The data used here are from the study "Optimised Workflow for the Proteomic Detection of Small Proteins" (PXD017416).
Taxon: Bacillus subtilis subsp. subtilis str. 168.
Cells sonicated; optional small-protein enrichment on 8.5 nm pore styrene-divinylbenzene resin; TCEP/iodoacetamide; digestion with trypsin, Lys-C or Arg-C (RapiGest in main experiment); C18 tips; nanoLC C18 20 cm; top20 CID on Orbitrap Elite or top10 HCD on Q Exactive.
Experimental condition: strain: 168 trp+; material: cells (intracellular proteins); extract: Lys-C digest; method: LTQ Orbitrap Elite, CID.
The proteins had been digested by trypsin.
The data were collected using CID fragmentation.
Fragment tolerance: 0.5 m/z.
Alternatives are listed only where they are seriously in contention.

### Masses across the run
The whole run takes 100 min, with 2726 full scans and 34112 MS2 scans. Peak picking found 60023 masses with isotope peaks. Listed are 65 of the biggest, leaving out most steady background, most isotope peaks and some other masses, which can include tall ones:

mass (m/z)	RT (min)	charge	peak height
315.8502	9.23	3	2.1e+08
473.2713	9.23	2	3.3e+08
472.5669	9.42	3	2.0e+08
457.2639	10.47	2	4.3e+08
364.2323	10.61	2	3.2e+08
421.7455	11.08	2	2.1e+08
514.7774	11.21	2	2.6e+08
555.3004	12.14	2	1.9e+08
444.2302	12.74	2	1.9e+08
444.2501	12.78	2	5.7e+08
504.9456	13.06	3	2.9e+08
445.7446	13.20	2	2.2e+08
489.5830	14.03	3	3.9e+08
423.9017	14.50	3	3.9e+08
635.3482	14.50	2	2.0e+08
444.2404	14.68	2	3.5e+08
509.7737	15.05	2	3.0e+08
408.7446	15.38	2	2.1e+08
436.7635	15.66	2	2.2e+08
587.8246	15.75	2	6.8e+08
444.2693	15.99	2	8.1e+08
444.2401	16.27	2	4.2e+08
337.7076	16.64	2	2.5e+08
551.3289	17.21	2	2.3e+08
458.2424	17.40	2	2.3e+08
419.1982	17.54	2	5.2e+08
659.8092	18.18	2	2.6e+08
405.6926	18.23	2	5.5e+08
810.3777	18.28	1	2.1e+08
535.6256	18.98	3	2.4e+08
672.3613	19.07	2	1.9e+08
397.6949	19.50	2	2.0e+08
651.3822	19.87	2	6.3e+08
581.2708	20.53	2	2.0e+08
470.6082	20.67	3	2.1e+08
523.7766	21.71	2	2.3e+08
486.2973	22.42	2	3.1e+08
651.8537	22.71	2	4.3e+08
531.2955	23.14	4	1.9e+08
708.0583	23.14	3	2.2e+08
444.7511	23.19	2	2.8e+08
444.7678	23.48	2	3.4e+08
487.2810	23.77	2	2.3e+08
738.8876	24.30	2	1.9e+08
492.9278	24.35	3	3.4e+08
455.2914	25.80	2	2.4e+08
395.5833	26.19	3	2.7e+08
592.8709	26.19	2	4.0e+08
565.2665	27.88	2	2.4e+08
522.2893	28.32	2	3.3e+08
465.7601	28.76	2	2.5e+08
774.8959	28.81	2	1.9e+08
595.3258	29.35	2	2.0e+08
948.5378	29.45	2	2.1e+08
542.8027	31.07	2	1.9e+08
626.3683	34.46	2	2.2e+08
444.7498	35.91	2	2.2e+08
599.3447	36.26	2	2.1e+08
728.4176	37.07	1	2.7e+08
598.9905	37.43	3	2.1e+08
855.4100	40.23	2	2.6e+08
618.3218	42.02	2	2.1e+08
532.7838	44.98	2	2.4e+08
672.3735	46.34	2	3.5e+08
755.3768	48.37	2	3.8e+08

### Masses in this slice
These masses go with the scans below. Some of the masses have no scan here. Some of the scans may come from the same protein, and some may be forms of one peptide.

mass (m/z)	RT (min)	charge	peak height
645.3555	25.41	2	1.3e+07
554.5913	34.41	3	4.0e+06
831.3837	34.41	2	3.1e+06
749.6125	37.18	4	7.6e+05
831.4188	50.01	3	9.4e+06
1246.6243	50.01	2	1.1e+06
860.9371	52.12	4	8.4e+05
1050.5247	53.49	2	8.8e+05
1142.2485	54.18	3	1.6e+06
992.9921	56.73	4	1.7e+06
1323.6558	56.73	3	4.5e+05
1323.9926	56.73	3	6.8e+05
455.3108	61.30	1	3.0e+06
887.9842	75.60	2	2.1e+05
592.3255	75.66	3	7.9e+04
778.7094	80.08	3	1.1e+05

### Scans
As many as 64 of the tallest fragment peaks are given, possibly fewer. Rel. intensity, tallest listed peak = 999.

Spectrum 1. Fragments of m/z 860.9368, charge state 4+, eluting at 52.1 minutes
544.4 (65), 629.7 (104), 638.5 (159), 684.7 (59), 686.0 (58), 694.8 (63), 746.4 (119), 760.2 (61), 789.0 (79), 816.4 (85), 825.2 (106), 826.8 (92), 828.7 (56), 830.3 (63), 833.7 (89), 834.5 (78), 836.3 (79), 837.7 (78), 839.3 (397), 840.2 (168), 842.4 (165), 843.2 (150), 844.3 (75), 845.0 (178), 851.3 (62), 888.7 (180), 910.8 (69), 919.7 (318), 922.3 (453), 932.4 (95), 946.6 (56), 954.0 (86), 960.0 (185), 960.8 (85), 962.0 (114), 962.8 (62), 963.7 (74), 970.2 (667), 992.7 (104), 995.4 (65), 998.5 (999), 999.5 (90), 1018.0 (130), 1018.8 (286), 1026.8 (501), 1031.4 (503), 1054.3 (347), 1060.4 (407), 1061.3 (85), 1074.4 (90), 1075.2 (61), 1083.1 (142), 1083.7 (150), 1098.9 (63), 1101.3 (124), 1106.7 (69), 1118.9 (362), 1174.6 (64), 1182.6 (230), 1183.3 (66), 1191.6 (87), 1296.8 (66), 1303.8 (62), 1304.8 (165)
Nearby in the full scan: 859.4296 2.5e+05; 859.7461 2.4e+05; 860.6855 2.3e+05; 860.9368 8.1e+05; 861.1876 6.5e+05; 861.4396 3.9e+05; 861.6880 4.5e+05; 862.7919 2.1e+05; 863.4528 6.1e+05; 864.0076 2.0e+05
Peak assignments: 839.3 [y15^2+], 919.7 [y16^2+ +C[+57.0215]], 970.2 [y17^2+ +T], 1026.8 [y18^2+ +L], 1083.1 [y19^2+ +L], 1118.9 [y20^2+ +A], 746.4 [y20^3+], 1182.6 [y21^2+ +Q], 826.8 [y22^3+ +L], 1296.8 [y23^2+ +D], 922.3 [y25^3+ +TA], 960.0 [y26^3+ +L], 998.5 [y27^3+ +D], 1031.4 [y28^3+ +V], 1060.4 [y29^3+ +S], 638.5 [b12^2+], 1074.4 [y10 or y19-18^2+]
Candidate: M[+15.9949]NSVDLTADLQALLTC[+57.0215]PNVRHNLSAAQLTEK selected as M+1 - good, 95%
Source protein: Phosphoenolpyruvate carboxykinase (ATP) (pckA, P54418)

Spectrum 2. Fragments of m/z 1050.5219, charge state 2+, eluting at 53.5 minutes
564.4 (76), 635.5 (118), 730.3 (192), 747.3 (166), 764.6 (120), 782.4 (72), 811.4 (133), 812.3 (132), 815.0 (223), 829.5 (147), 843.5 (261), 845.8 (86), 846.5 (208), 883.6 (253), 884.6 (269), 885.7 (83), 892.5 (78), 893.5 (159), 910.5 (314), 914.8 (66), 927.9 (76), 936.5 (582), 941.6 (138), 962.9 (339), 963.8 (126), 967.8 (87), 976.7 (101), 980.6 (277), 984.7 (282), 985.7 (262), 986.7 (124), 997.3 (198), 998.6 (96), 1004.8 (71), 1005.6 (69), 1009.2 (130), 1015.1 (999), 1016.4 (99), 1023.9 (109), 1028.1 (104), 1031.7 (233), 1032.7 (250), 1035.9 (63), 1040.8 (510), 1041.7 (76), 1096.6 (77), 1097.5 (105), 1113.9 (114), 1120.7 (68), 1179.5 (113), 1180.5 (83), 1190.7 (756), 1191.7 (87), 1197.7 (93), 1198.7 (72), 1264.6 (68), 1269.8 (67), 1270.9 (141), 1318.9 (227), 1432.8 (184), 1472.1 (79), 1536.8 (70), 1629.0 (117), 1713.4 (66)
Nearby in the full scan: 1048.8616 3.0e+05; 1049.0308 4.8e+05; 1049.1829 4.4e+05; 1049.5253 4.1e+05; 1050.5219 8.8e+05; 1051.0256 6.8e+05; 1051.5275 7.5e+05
Peak assignments: 564.4 [y4], 635.5 [y5 +A], 980.6 [y8 +SEE], 1190.7 [y10 +PI], 1432.8 [y12 +NQ], 1629.0 [y14 +PV], 815.0 [y14^2+], 843.5 [y15^2+ +G], 936.5 [y16^2+ +W], 782.4 [b7], 910.5 [b8 +Q], 1120.7 [b10 +PI], 1536.8 [b14], 892.5 [b8-18], 893.5 [y7 or b8-17], 1318.9 [y11 or b12-18], 1191.7 [y10 13C]
Candidate: IDWGPVNQPISEEAFERL - firm, 99%
Source protein: Phosphoenolpyruvate carboxykinase (ATP) (pckA, P54418)

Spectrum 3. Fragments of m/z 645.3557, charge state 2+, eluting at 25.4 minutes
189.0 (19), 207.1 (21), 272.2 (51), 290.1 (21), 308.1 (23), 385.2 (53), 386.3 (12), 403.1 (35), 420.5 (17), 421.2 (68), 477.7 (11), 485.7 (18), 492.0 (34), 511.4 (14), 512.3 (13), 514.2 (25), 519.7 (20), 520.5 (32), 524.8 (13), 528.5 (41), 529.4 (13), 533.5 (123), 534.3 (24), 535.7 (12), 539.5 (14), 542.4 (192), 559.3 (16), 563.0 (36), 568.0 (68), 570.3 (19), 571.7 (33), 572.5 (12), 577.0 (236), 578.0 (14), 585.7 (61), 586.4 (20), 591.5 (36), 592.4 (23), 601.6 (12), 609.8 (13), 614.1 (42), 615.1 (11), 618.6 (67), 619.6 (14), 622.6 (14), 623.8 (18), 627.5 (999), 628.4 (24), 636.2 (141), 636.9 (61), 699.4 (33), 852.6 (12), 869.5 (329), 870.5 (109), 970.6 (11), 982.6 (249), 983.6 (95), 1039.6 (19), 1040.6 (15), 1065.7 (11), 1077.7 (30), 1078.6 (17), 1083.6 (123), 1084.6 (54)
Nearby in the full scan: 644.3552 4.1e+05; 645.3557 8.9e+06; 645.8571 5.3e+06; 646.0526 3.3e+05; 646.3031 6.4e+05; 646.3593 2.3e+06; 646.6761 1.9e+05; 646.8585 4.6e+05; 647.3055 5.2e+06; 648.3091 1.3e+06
Peak assignments: 207.1 [y2 +ST], 308.1 [y3 +T], 421.2 [y4 +L], 534.3 [y5 +I], 1077.7 [y10], 699.4 [b6], 869.5 [b8 +GI], 982.6 [b9 +L], 1083.6 [b10 +T], 290.1 [y3-18], 533.5 [b10-18^2+], 577.0 [b11-18^2+], 272.2 [a3], 542.4 [a5 or b10^2+], 636.2 [precursor-18^2+], 870.5 [b8 13C], 983.6 [b9 13C], 1078.6 [y10 13C], 1084.6 [b10 13C]
Candidate: VLSRNEGILTST - firm, 99%
Source protein: Phosphoenolpyruvate carboxykinase (ATP) (pckA, P54418)

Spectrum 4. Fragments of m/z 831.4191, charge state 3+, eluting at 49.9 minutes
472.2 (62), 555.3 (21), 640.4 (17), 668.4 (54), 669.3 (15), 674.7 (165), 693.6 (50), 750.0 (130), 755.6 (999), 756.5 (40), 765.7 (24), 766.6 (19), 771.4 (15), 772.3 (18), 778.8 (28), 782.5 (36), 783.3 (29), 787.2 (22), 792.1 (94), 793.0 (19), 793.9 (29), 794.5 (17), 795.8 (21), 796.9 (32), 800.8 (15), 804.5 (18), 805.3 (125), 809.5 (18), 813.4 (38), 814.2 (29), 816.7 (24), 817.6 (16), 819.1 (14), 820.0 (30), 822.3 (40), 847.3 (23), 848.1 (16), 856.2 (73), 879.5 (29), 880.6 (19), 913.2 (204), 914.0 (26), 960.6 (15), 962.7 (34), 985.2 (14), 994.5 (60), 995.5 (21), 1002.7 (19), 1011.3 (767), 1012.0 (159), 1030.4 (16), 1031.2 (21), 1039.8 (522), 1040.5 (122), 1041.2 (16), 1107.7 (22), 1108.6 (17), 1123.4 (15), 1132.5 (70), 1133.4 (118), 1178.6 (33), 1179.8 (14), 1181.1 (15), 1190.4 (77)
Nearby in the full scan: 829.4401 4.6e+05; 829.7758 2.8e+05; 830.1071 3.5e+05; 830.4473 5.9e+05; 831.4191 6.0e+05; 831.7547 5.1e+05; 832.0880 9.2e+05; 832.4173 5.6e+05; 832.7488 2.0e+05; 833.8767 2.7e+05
Against scan 2, the neutral mass is about 392.21 Da heavier. The peaks in common include scan 2's b7. Shifted by that mass, divided by the ion's charge: scan 2's y14^2+ to 1011.3 (y17^2+ here), y15^2+ to 1039.8 (y18^2+ here).
Peak assignments: 792.1 [y13^2+], 856.2 [y14^2+ +Q], 913.2 [y15^2+ +N], 962.7 [y16^2+ +V], 1011.3 [y17^2+ +P], 674.7 [y17^3+], 1039.8 [y18^2+ +G], 755.6 [y19^3+ +W], 472.2 [b4], 668.4 [b6 +PV], 782.5 [b7 +N], 669.3 [b6 13C]
Candidate: IDWGPVNQPISEEAFERLYTK - firm, 99%
Source protein: Phosphoenolpyruvate carboxykinase (ATP) (pckA, P54418)

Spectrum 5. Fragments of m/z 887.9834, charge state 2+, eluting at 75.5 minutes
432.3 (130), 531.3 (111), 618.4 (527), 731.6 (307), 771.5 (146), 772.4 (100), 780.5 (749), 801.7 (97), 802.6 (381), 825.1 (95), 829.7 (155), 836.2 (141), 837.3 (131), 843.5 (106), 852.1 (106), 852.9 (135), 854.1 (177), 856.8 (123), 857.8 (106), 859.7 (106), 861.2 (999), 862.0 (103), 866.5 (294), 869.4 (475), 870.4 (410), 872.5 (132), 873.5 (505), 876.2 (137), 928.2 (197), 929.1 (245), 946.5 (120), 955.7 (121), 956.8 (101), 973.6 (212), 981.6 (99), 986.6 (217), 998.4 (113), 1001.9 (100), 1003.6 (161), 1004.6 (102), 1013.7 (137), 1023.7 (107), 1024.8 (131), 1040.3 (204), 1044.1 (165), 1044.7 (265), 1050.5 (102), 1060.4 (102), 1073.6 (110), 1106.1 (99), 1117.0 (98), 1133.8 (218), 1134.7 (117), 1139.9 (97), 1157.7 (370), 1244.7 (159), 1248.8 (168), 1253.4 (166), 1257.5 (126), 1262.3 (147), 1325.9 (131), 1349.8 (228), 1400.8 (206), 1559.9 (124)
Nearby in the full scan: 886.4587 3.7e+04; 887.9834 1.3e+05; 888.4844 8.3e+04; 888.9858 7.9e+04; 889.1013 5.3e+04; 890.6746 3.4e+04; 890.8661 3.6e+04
Peak assignments: 432.3 [y4], 531.3 [y5 +V], 618.4 [y6 +S], 731.6 [y7 +I], 802.6 [y8 +A], 873.5 [y9 +A], 986.6 [y10 +L], 1133.8 [y11 +F], 1248.8 [y12 +D], 1349.8 [y13 +T], 1559.9 [y15 +PI], 780.5 [y15^2+], 973.6 [b9], 1044.7 [b10 +A], 1157.7 [b11 +I], 1244.7 [b12 +S], 1400.8 [b14 +VG], 771.5 [b7-18], 955.7 [b9-18], 1325.9 [b13-18], 1134.7 [y11 13C]
Candidate: TNPITDFLAAISVGIDK - firm, 99%
Source protein: Ribonuclease PH (rph, P28619)

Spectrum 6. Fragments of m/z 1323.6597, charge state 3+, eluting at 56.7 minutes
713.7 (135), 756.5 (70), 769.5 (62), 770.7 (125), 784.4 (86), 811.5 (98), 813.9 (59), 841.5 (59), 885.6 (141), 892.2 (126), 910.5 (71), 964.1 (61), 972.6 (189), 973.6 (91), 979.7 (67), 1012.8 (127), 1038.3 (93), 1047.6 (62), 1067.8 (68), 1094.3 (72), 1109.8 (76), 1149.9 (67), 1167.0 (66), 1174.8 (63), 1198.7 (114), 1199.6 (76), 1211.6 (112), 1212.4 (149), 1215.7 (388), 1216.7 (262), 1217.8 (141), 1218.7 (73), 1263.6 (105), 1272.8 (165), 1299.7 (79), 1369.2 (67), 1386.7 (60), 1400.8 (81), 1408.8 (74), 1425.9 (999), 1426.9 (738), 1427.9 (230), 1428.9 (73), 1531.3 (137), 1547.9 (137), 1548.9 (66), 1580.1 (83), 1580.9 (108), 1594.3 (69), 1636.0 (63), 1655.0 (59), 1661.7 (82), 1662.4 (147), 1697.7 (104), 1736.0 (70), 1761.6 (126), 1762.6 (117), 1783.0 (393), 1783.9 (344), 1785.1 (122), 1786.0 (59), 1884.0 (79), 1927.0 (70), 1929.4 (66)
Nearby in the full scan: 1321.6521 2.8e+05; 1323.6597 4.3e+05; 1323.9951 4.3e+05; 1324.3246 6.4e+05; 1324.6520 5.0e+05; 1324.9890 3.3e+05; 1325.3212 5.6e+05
Peak assignments: 811.5 [y7], 910.5 [y8 +V], 1047.6 [y9 +H], 1215.7 [y11 +PA], 1425.9 [y13 +PL], 713.7 [y13^2+], 1783.0 [y16 +PFL], 892.2 [y16^2+], 1927.0 [y18 +GS], 964.1 [y18^2+], 1211.6 [y22^2+], 784.4 [b8], 885.6 [b9 +T], 972.6 [b10 +S], 1198.7 [b12 +PE], 1299.7 [b13 +T], 1400.8 [b14 +T], 1547.9 [b15 +F], 1736.0 [b17 +ST], 1094.3 [b21^2+], 1272.8 [b24^2+ +PFL], 1580.1 [b30^2+], 1661.7 [b31^2+ +Y], 1761.6 [b33^2+ +AE], 1408.8 [y13-17], 1662.4 [y31-18^2+], 1263.6 [b24-18^2+], 973.6 [b10 13C], 1199.6 [b12 13C], 1216.7 [y11 13C], 1426.9 [y13 13C], 1548.9 [b15 13C], 1783.9 [y16 13C]
Candidate: LAGTERGVTSPETTFSTC[+57.0215]FGSPFLPLPAHVYAEMLGK - firm, 99%
Source protein: Phosphoenolpyruvate carboxykinase (ATP) (pckA, P54418)

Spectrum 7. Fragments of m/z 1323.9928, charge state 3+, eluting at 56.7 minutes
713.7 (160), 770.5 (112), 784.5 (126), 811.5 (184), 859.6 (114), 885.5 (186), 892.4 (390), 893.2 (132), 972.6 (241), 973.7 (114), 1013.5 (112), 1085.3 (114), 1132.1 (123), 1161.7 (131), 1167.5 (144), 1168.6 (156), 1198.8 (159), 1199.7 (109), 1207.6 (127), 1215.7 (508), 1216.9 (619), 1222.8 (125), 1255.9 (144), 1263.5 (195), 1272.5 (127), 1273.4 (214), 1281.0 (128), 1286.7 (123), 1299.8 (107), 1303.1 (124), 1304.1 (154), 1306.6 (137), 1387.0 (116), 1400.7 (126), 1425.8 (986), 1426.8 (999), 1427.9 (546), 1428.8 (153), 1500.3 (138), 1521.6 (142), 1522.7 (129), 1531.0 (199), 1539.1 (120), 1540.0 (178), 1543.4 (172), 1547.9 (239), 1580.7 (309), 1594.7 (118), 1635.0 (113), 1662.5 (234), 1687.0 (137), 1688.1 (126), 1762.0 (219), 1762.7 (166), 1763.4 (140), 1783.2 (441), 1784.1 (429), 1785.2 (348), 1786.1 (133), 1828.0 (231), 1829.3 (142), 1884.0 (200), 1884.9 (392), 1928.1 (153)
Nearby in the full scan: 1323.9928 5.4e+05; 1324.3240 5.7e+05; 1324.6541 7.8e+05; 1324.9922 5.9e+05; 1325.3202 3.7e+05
Peak assignments: nothing assigned
Candidate: no reliable match

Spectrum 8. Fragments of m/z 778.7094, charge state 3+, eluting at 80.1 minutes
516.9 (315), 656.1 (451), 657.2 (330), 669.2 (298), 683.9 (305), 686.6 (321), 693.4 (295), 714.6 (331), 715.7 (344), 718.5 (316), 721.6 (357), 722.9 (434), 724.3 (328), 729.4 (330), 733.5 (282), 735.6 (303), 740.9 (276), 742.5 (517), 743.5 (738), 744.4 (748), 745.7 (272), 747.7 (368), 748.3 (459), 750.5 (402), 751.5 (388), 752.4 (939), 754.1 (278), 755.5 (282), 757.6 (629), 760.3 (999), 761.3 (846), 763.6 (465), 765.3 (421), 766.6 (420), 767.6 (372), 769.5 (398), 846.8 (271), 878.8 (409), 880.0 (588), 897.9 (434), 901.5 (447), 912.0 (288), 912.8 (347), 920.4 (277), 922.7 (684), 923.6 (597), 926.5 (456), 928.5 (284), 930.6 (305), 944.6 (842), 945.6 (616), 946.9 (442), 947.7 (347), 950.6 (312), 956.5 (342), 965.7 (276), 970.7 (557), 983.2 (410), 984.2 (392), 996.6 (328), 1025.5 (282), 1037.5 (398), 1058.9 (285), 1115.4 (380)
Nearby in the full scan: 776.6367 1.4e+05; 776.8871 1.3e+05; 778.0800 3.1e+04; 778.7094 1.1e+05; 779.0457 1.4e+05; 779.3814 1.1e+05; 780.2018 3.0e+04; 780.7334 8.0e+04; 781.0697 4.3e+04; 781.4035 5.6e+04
Peak assignments: nothing assigned
Candidate: no reliable match

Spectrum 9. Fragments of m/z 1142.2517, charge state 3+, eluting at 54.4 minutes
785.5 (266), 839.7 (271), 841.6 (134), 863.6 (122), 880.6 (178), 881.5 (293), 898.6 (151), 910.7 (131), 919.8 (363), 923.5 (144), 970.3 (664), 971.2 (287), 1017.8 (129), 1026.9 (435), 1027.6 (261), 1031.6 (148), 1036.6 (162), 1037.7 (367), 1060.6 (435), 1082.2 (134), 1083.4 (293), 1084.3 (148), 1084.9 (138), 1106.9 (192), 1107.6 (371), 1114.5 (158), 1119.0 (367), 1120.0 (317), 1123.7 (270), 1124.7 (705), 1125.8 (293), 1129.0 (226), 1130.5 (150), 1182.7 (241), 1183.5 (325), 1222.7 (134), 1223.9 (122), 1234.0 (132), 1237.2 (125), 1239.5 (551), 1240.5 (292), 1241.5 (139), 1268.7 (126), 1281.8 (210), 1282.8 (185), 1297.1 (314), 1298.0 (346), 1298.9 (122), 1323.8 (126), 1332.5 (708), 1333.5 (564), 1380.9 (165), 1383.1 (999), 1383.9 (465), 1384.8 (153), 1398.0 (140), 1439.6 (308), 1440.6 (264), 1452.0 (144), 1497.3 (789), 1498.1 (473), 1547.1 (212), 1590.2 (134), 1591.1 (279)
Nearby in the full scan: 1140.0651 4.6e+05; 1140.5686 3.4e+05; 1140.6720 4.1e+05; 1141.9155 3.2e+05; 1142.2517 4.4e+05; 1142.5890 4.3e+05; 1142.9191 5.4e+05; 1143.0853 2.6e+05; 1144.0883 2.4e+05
Peak assignments: 919.8 [y16^2+], 1026.9 [y18^2+ +LT], 1083.4 [y19^2+ +L], 1119.0 [y20^2+ +A], 1183.5 [y21^2+ +Q], 1239.5 [y22^2+ +L], 1297.1 [y23^2+ +D], 1332.5 [y24^2+ +A], 1383.1 [y25^2+ +T], 1439.6 [y26^2+ +L], 1497.3 [y27^2+ +D], 1547.1 [y28^2+ +V], 1060.6 [b10], 970.3 [y17^2+ or b18-18^2+]
Candidate: MNSVDLTADLQALLTC[+57.0215]PNVRHN[+0.9840]LSAAQLTEK - speculative, 35%; MNSVDLTADLQALLTC[+57.0215]PN[+0.9840]VRHNLSAAQLTEK - speculative, 25%; MNSVDLTADLQALLTC[+57.0215]PNVRHNLSAAQ[+0.9840]LTEK - speculative, 15%
The fragments leave the site open.
Source protein: Phosphoenolpyruvate carboxykinase (ATP) (pckA, P54418), if the peptide is right

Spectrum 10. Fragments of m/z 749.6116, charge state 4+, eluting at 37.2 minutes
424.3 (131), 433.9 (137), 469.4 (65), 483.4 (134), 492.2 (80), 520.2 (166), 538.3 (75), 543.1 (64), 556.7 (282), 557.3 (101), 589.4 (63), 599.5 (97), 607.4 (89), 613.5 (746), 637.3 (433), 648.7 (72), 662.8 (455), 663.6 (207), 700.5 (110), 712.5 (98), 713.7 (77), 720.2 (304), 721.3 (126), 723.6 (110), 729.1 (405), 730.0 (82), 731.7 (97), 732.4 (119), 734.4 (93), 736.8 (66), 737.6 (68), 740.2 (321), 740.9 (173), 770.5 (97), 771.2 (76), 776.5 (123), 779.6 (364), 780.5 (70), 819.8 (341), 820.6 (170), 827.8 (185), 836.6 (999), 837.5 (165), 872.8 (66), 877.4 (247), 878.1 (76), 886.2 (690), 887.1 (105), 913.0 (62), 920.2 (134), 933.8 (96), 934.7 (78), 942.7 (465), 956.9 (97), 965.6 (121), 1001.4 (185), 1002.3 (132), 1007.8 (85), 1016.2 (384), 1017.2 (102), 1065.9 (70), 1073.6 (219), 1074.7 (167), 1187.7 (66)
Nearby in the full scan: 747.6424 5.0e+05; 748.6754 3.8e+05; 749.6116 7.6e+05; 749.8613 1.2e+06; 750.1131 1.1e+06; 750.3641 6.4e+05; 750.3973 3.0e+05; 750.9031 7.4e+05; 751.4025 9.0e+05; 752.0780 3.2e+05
Peak assignments: 607.4 [y12^2+], 700.5 [y13^2+ +W], 729.1 [y14^2+ +G], 779.6 [y15^2+ +T], 520.2 [y15^3+], 836.6 [y16^2+ +N], 886.2 [y17^2+ +V], 1016.2 [y19^2+ +FL], 1065.9 [y20^2+ +V], 433.9 [b8^2+], 965.6 [b9 +V], 483.4 [b9^2+], 613.5 [b11^2+ +FL], 662.8 [b12^2+ +V], 740.2 [b21^3+], 556.7 [b10^2+ or y11^2+], 770.5 [b14^2+ or y15-18^2+], 942.7 [y18^2+ or b17^2+]
Candidate: KIDEHGADVFLVNTGWTGGGYGTGERMK - firm, 99%
Source protein: Phosphoenolpyruvate carboxykinase (ATP) (pckA, P54418)

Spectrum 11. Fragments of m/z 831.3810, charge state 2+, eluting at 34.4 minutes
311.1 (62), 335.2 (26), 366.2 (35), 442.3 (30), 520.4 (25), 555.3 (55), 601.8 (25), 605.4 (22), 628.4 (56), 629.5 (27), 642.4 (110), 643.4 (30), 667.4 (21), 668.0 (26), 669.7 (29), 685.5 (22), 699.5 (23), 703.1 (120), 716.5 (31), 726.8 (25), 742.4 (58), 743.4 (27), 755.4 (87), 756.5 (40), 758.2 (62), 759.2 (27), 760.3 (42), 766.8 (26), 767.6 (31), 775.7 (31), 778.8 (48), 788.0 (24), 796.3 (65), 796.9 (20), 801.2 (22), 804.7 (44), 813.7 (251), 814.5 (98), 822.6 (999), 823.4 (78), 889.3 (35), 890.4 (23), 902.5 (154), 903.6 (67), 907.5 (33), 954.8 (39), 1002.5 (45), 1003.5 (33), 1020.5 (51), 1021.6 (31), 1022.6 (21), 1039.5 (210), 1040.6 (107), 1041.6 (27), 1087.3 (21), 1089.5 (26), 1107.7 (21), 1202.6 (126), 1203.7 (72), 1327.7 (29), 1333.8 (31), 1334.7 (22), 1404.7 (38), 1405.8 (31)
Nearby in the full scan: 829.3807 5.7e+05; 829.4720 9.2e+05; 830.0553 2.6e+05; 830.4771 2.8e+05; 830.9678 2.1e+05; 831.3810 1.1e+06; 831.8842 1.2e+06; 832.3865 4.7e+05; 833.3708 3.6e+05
Peak assignments: 335.2 [y3 +TSK], 555.3 [y5 +GY], 642.4 [y6 +S], 755.4 [y7 +L], 902.5 [y8 +F], 1039.5 [y9 +H], 520.4 [y9^2+], 1202.6 [y10 +Y], 1333.8 [y11 +M], 667.4 [y11^2+], 1404.7 [y12 +A], 703.1 [y12^2+], 760.3 [b6], 907.5 [b7 +F], 1020.5 [b8 +L], 1107.7 [b9 +S], 1327.7 [b11 +GY], 311.1 [b3-18], 442.3 [b4-18], 605.4 [b5-18], 742.4 [b6-18], 889.3 [b7-18], 1002.5 [b8-18], 1089.5 [b9-18], 822.6 [precursor-18^2+], 643.4 [y6 13C], 756.5 [y7 13C], 903.6 [y8 13C], 1040.6 [y9 13C], 1203.7 [y10 13C], 1334.7 [y11 13C], 1405.8 [y12 13C]
Candidate: EQAMYHFLSGYTSK - firm, 99%
Source protein: Phosphoenolpyruvate carboxykinase (ATP) (pckA, P54418)

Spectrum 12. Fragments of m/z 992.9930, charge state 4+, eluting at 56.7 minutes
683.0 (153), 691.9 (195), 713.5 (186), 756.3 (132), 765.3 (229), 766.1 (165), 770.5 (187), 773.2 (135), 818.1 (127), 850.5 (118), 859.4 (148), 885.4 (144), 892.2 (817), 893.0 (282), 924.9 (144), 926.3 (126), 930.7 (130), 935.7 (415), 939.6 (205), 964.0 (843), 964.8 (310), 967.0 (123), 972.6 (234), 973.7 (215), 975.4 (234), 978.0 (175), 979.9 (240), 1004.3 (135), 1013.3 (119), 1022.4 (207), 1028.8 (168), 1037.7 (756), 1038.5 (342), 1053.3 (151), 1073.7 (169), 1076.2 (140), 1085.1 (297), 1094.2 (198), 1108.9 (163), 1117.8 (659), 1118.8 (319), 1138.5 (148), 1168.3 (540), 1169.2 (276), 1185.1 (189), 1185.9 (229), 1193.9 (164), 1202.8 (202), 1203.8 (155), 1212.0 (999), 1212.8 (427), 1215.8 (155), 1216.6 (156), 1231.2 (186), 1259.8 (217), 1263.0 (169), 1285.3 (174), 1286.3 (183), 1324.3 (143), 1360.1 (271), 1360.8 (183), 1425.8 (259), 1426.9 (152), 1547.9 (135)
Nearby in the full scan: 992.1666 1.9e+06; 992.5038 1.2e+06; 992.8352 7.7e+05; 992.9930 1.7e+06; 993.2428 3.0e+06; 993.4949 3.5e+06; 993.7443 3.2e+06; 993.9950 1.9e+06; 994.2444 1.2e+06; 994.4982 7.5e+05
Same neutral mass as scan 6, at another charge and at about the same time. The peaks in common include scan 6's b15, b21^2+, y11, y13, y13^2+, y16^2+, y18^2+ and y22^2+.
Peak assignments: 1215.8 [y11], 1425.8 [y13 +PL], 713.5 [y13^2+], 892.2 [y16^2+ +PFL], 935.7 [y17^2+ +S], 964.0 [y18^2+ +G], 1037.7 [y19^2+ +F], 1117.8 [y20^2+ +C[+57.0215]], 1168.3 [y21^2+ +T], 1212.0 [y22^2+ +S], 1285.3 [y23^2+ +F], 1286.3 [y36^3+], 885.4 [b9], 972.6 [b10 +S], 1547.9 [b15], 818.1 [b16^2+ +S], 1022.4 [b19^2+ +TC[+57.0215]F], 1094.2 [b21^2+ +GS], 1426.9 [y13 13C]
Candidate: LAGTERGVTSPETTFSTC[+57.0215]FGSPFLPLPAHVYAEMLGK - good, 90%
Source protein: Phosphoenolpyruvate carboxykinase (ATP) (pckA, P54418)

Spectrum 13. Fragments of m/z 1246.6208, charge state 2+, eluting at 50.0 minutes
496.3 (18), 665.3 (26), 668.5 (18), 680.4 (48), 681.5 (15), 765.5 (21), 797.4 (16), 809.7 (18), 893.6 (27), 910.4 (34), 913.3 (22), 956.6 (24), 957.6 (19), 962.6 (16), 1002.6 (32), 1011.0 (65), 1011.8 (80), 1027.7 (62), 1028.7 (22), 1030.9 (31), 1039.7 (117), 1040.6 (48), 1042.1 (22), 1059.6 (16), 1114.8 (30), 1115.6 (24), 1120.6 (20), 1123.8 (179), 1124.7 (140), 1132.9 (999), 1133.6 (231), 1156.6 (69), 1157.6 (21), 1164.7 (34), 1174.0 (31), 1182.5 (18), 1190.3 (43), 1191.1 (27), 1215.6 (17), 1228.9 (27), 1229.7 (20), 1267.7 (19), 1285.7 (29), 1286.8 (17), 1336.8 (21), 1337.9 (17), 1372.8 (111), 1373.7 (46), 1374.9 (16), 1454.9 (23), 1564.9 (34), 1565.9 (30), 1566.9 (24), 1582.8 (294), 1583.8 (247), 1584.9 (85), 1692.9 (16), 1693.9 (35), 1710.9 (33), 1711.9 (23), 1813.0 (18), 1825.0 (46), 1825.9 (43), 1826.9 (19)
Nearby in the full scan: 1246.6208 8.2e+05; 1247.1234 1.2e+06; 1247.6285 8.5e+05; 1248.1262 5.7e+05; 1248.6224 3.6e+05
Against scan 2, the neutral mass is about 392.20 Da heavier. Recurring here: scan 2's b8 and b10. Moved by the same mass: that scan's y4 to 956.6 (y7 here), y5 to 1027.7 (y8 here), y8 to 1372.8 (y11 here), y10 to 1582.8 (y13 here), y12 to 1825.0 (y15 here).
Peak assignments: 680.4 [y5], 956.6 [y7 +FE], 1027.7 [y8 +A], 1156.6 [y9 +E], 1285.7 [y10 +E], 1372.8 [y11 +S], 1582.8 [y13 +PI], 1710.9 [y14 +Q], 1825.0 [y15 +N], 1011.0 [y17^2+ +PV], 1039.7 [y18^2+ +G], 1132.9 [y19^2+ +W], 1190.3 [y20^2+ +D], 910.4 [b8], 1120.6 [b10 +PI], 1336.8 [b12 +SE], 1267.7 [y10-18], 1564.9 [y13-18], 1692.9 [y14-18], 1693.9 [y14-17], 1123.8 [y19-18^2+], 765.5 [b7-17], 893.6 [b8-17], 681.5 [y5 13C], 957.6 [y7 13C], 1028.7 [y8 13C], 1157.6 [y9 13C], 1286.8 [y10 13C], 1337.9 [b12 13C], 1373.7 [y11 13C], 1583.8 [y13 13C], 1711.9 [y14 13C], 1825.9 [y15 13C]
Candidate: IDWGPVNQPISEEAFERLYTK - firm, 99%
Source protein: Phosphoenolpyruvate carboxykinase (ATP) (pckA, P54418)

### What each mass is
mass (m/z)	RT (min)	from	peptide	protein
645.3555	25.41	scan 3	VLSRNEGILTST	pckA
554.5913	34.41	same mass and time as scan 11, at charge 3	EQAMYHFLSGYTSK	pckA
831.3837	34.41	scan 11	EQAMYHFLSGYTSK	pckA
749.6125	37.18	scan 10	KIDEHGADVFLVNTGWTGGGYGTGERMK	pckA
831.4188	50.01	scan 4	IDWGPVNQPISEEAFERLYTK	pckA
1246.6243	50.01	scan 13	IDWGPVNQPISEEAFERLYTK	pckA
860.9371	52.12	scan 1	M[+15.9949]NSVDLTADLQALLTC[+57.0215]PNVRHNLSAAQLTEK selected as M+1	pckA
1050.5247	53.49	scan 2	IDWGPVNQPISEEAFERL	pckA
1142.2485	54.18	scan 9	MNSVDLTADLQALLTC[+57.0215]PNVRHN[+0.9840]LSAAQLTEK (only a guess)	pckA, if the peptide is right
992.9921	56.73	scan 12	LAGTERGVTSPETTFSTC[+57.0215]FGSPFLPLPAHVYAEMLGK	pckA
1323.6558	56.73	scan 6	LAGTERGVTSPETTFSTC[+57.0215]FGSPFLPLPAHVYAEMLGK	pckA
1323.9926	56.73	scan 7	unknown	-
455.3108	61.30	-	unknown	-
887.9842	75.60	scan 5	TNPITDFLAAISVGIDK	rph
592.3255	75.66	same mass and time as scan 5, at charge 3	TNPITDFLAAISVGIDK	rph
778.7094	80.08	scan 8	unknown	-

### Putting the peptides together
- Scans 1, 2, 3, 4, 6, 10, 11, 12 and 13: 7 peptides of Phosphoenolpyruvate carboxykinase (ATP) (pckA, P54418). These scans cover residues 1-43, 73-93 and 362-440 of its 527 residues. Scan 9 may belong here too.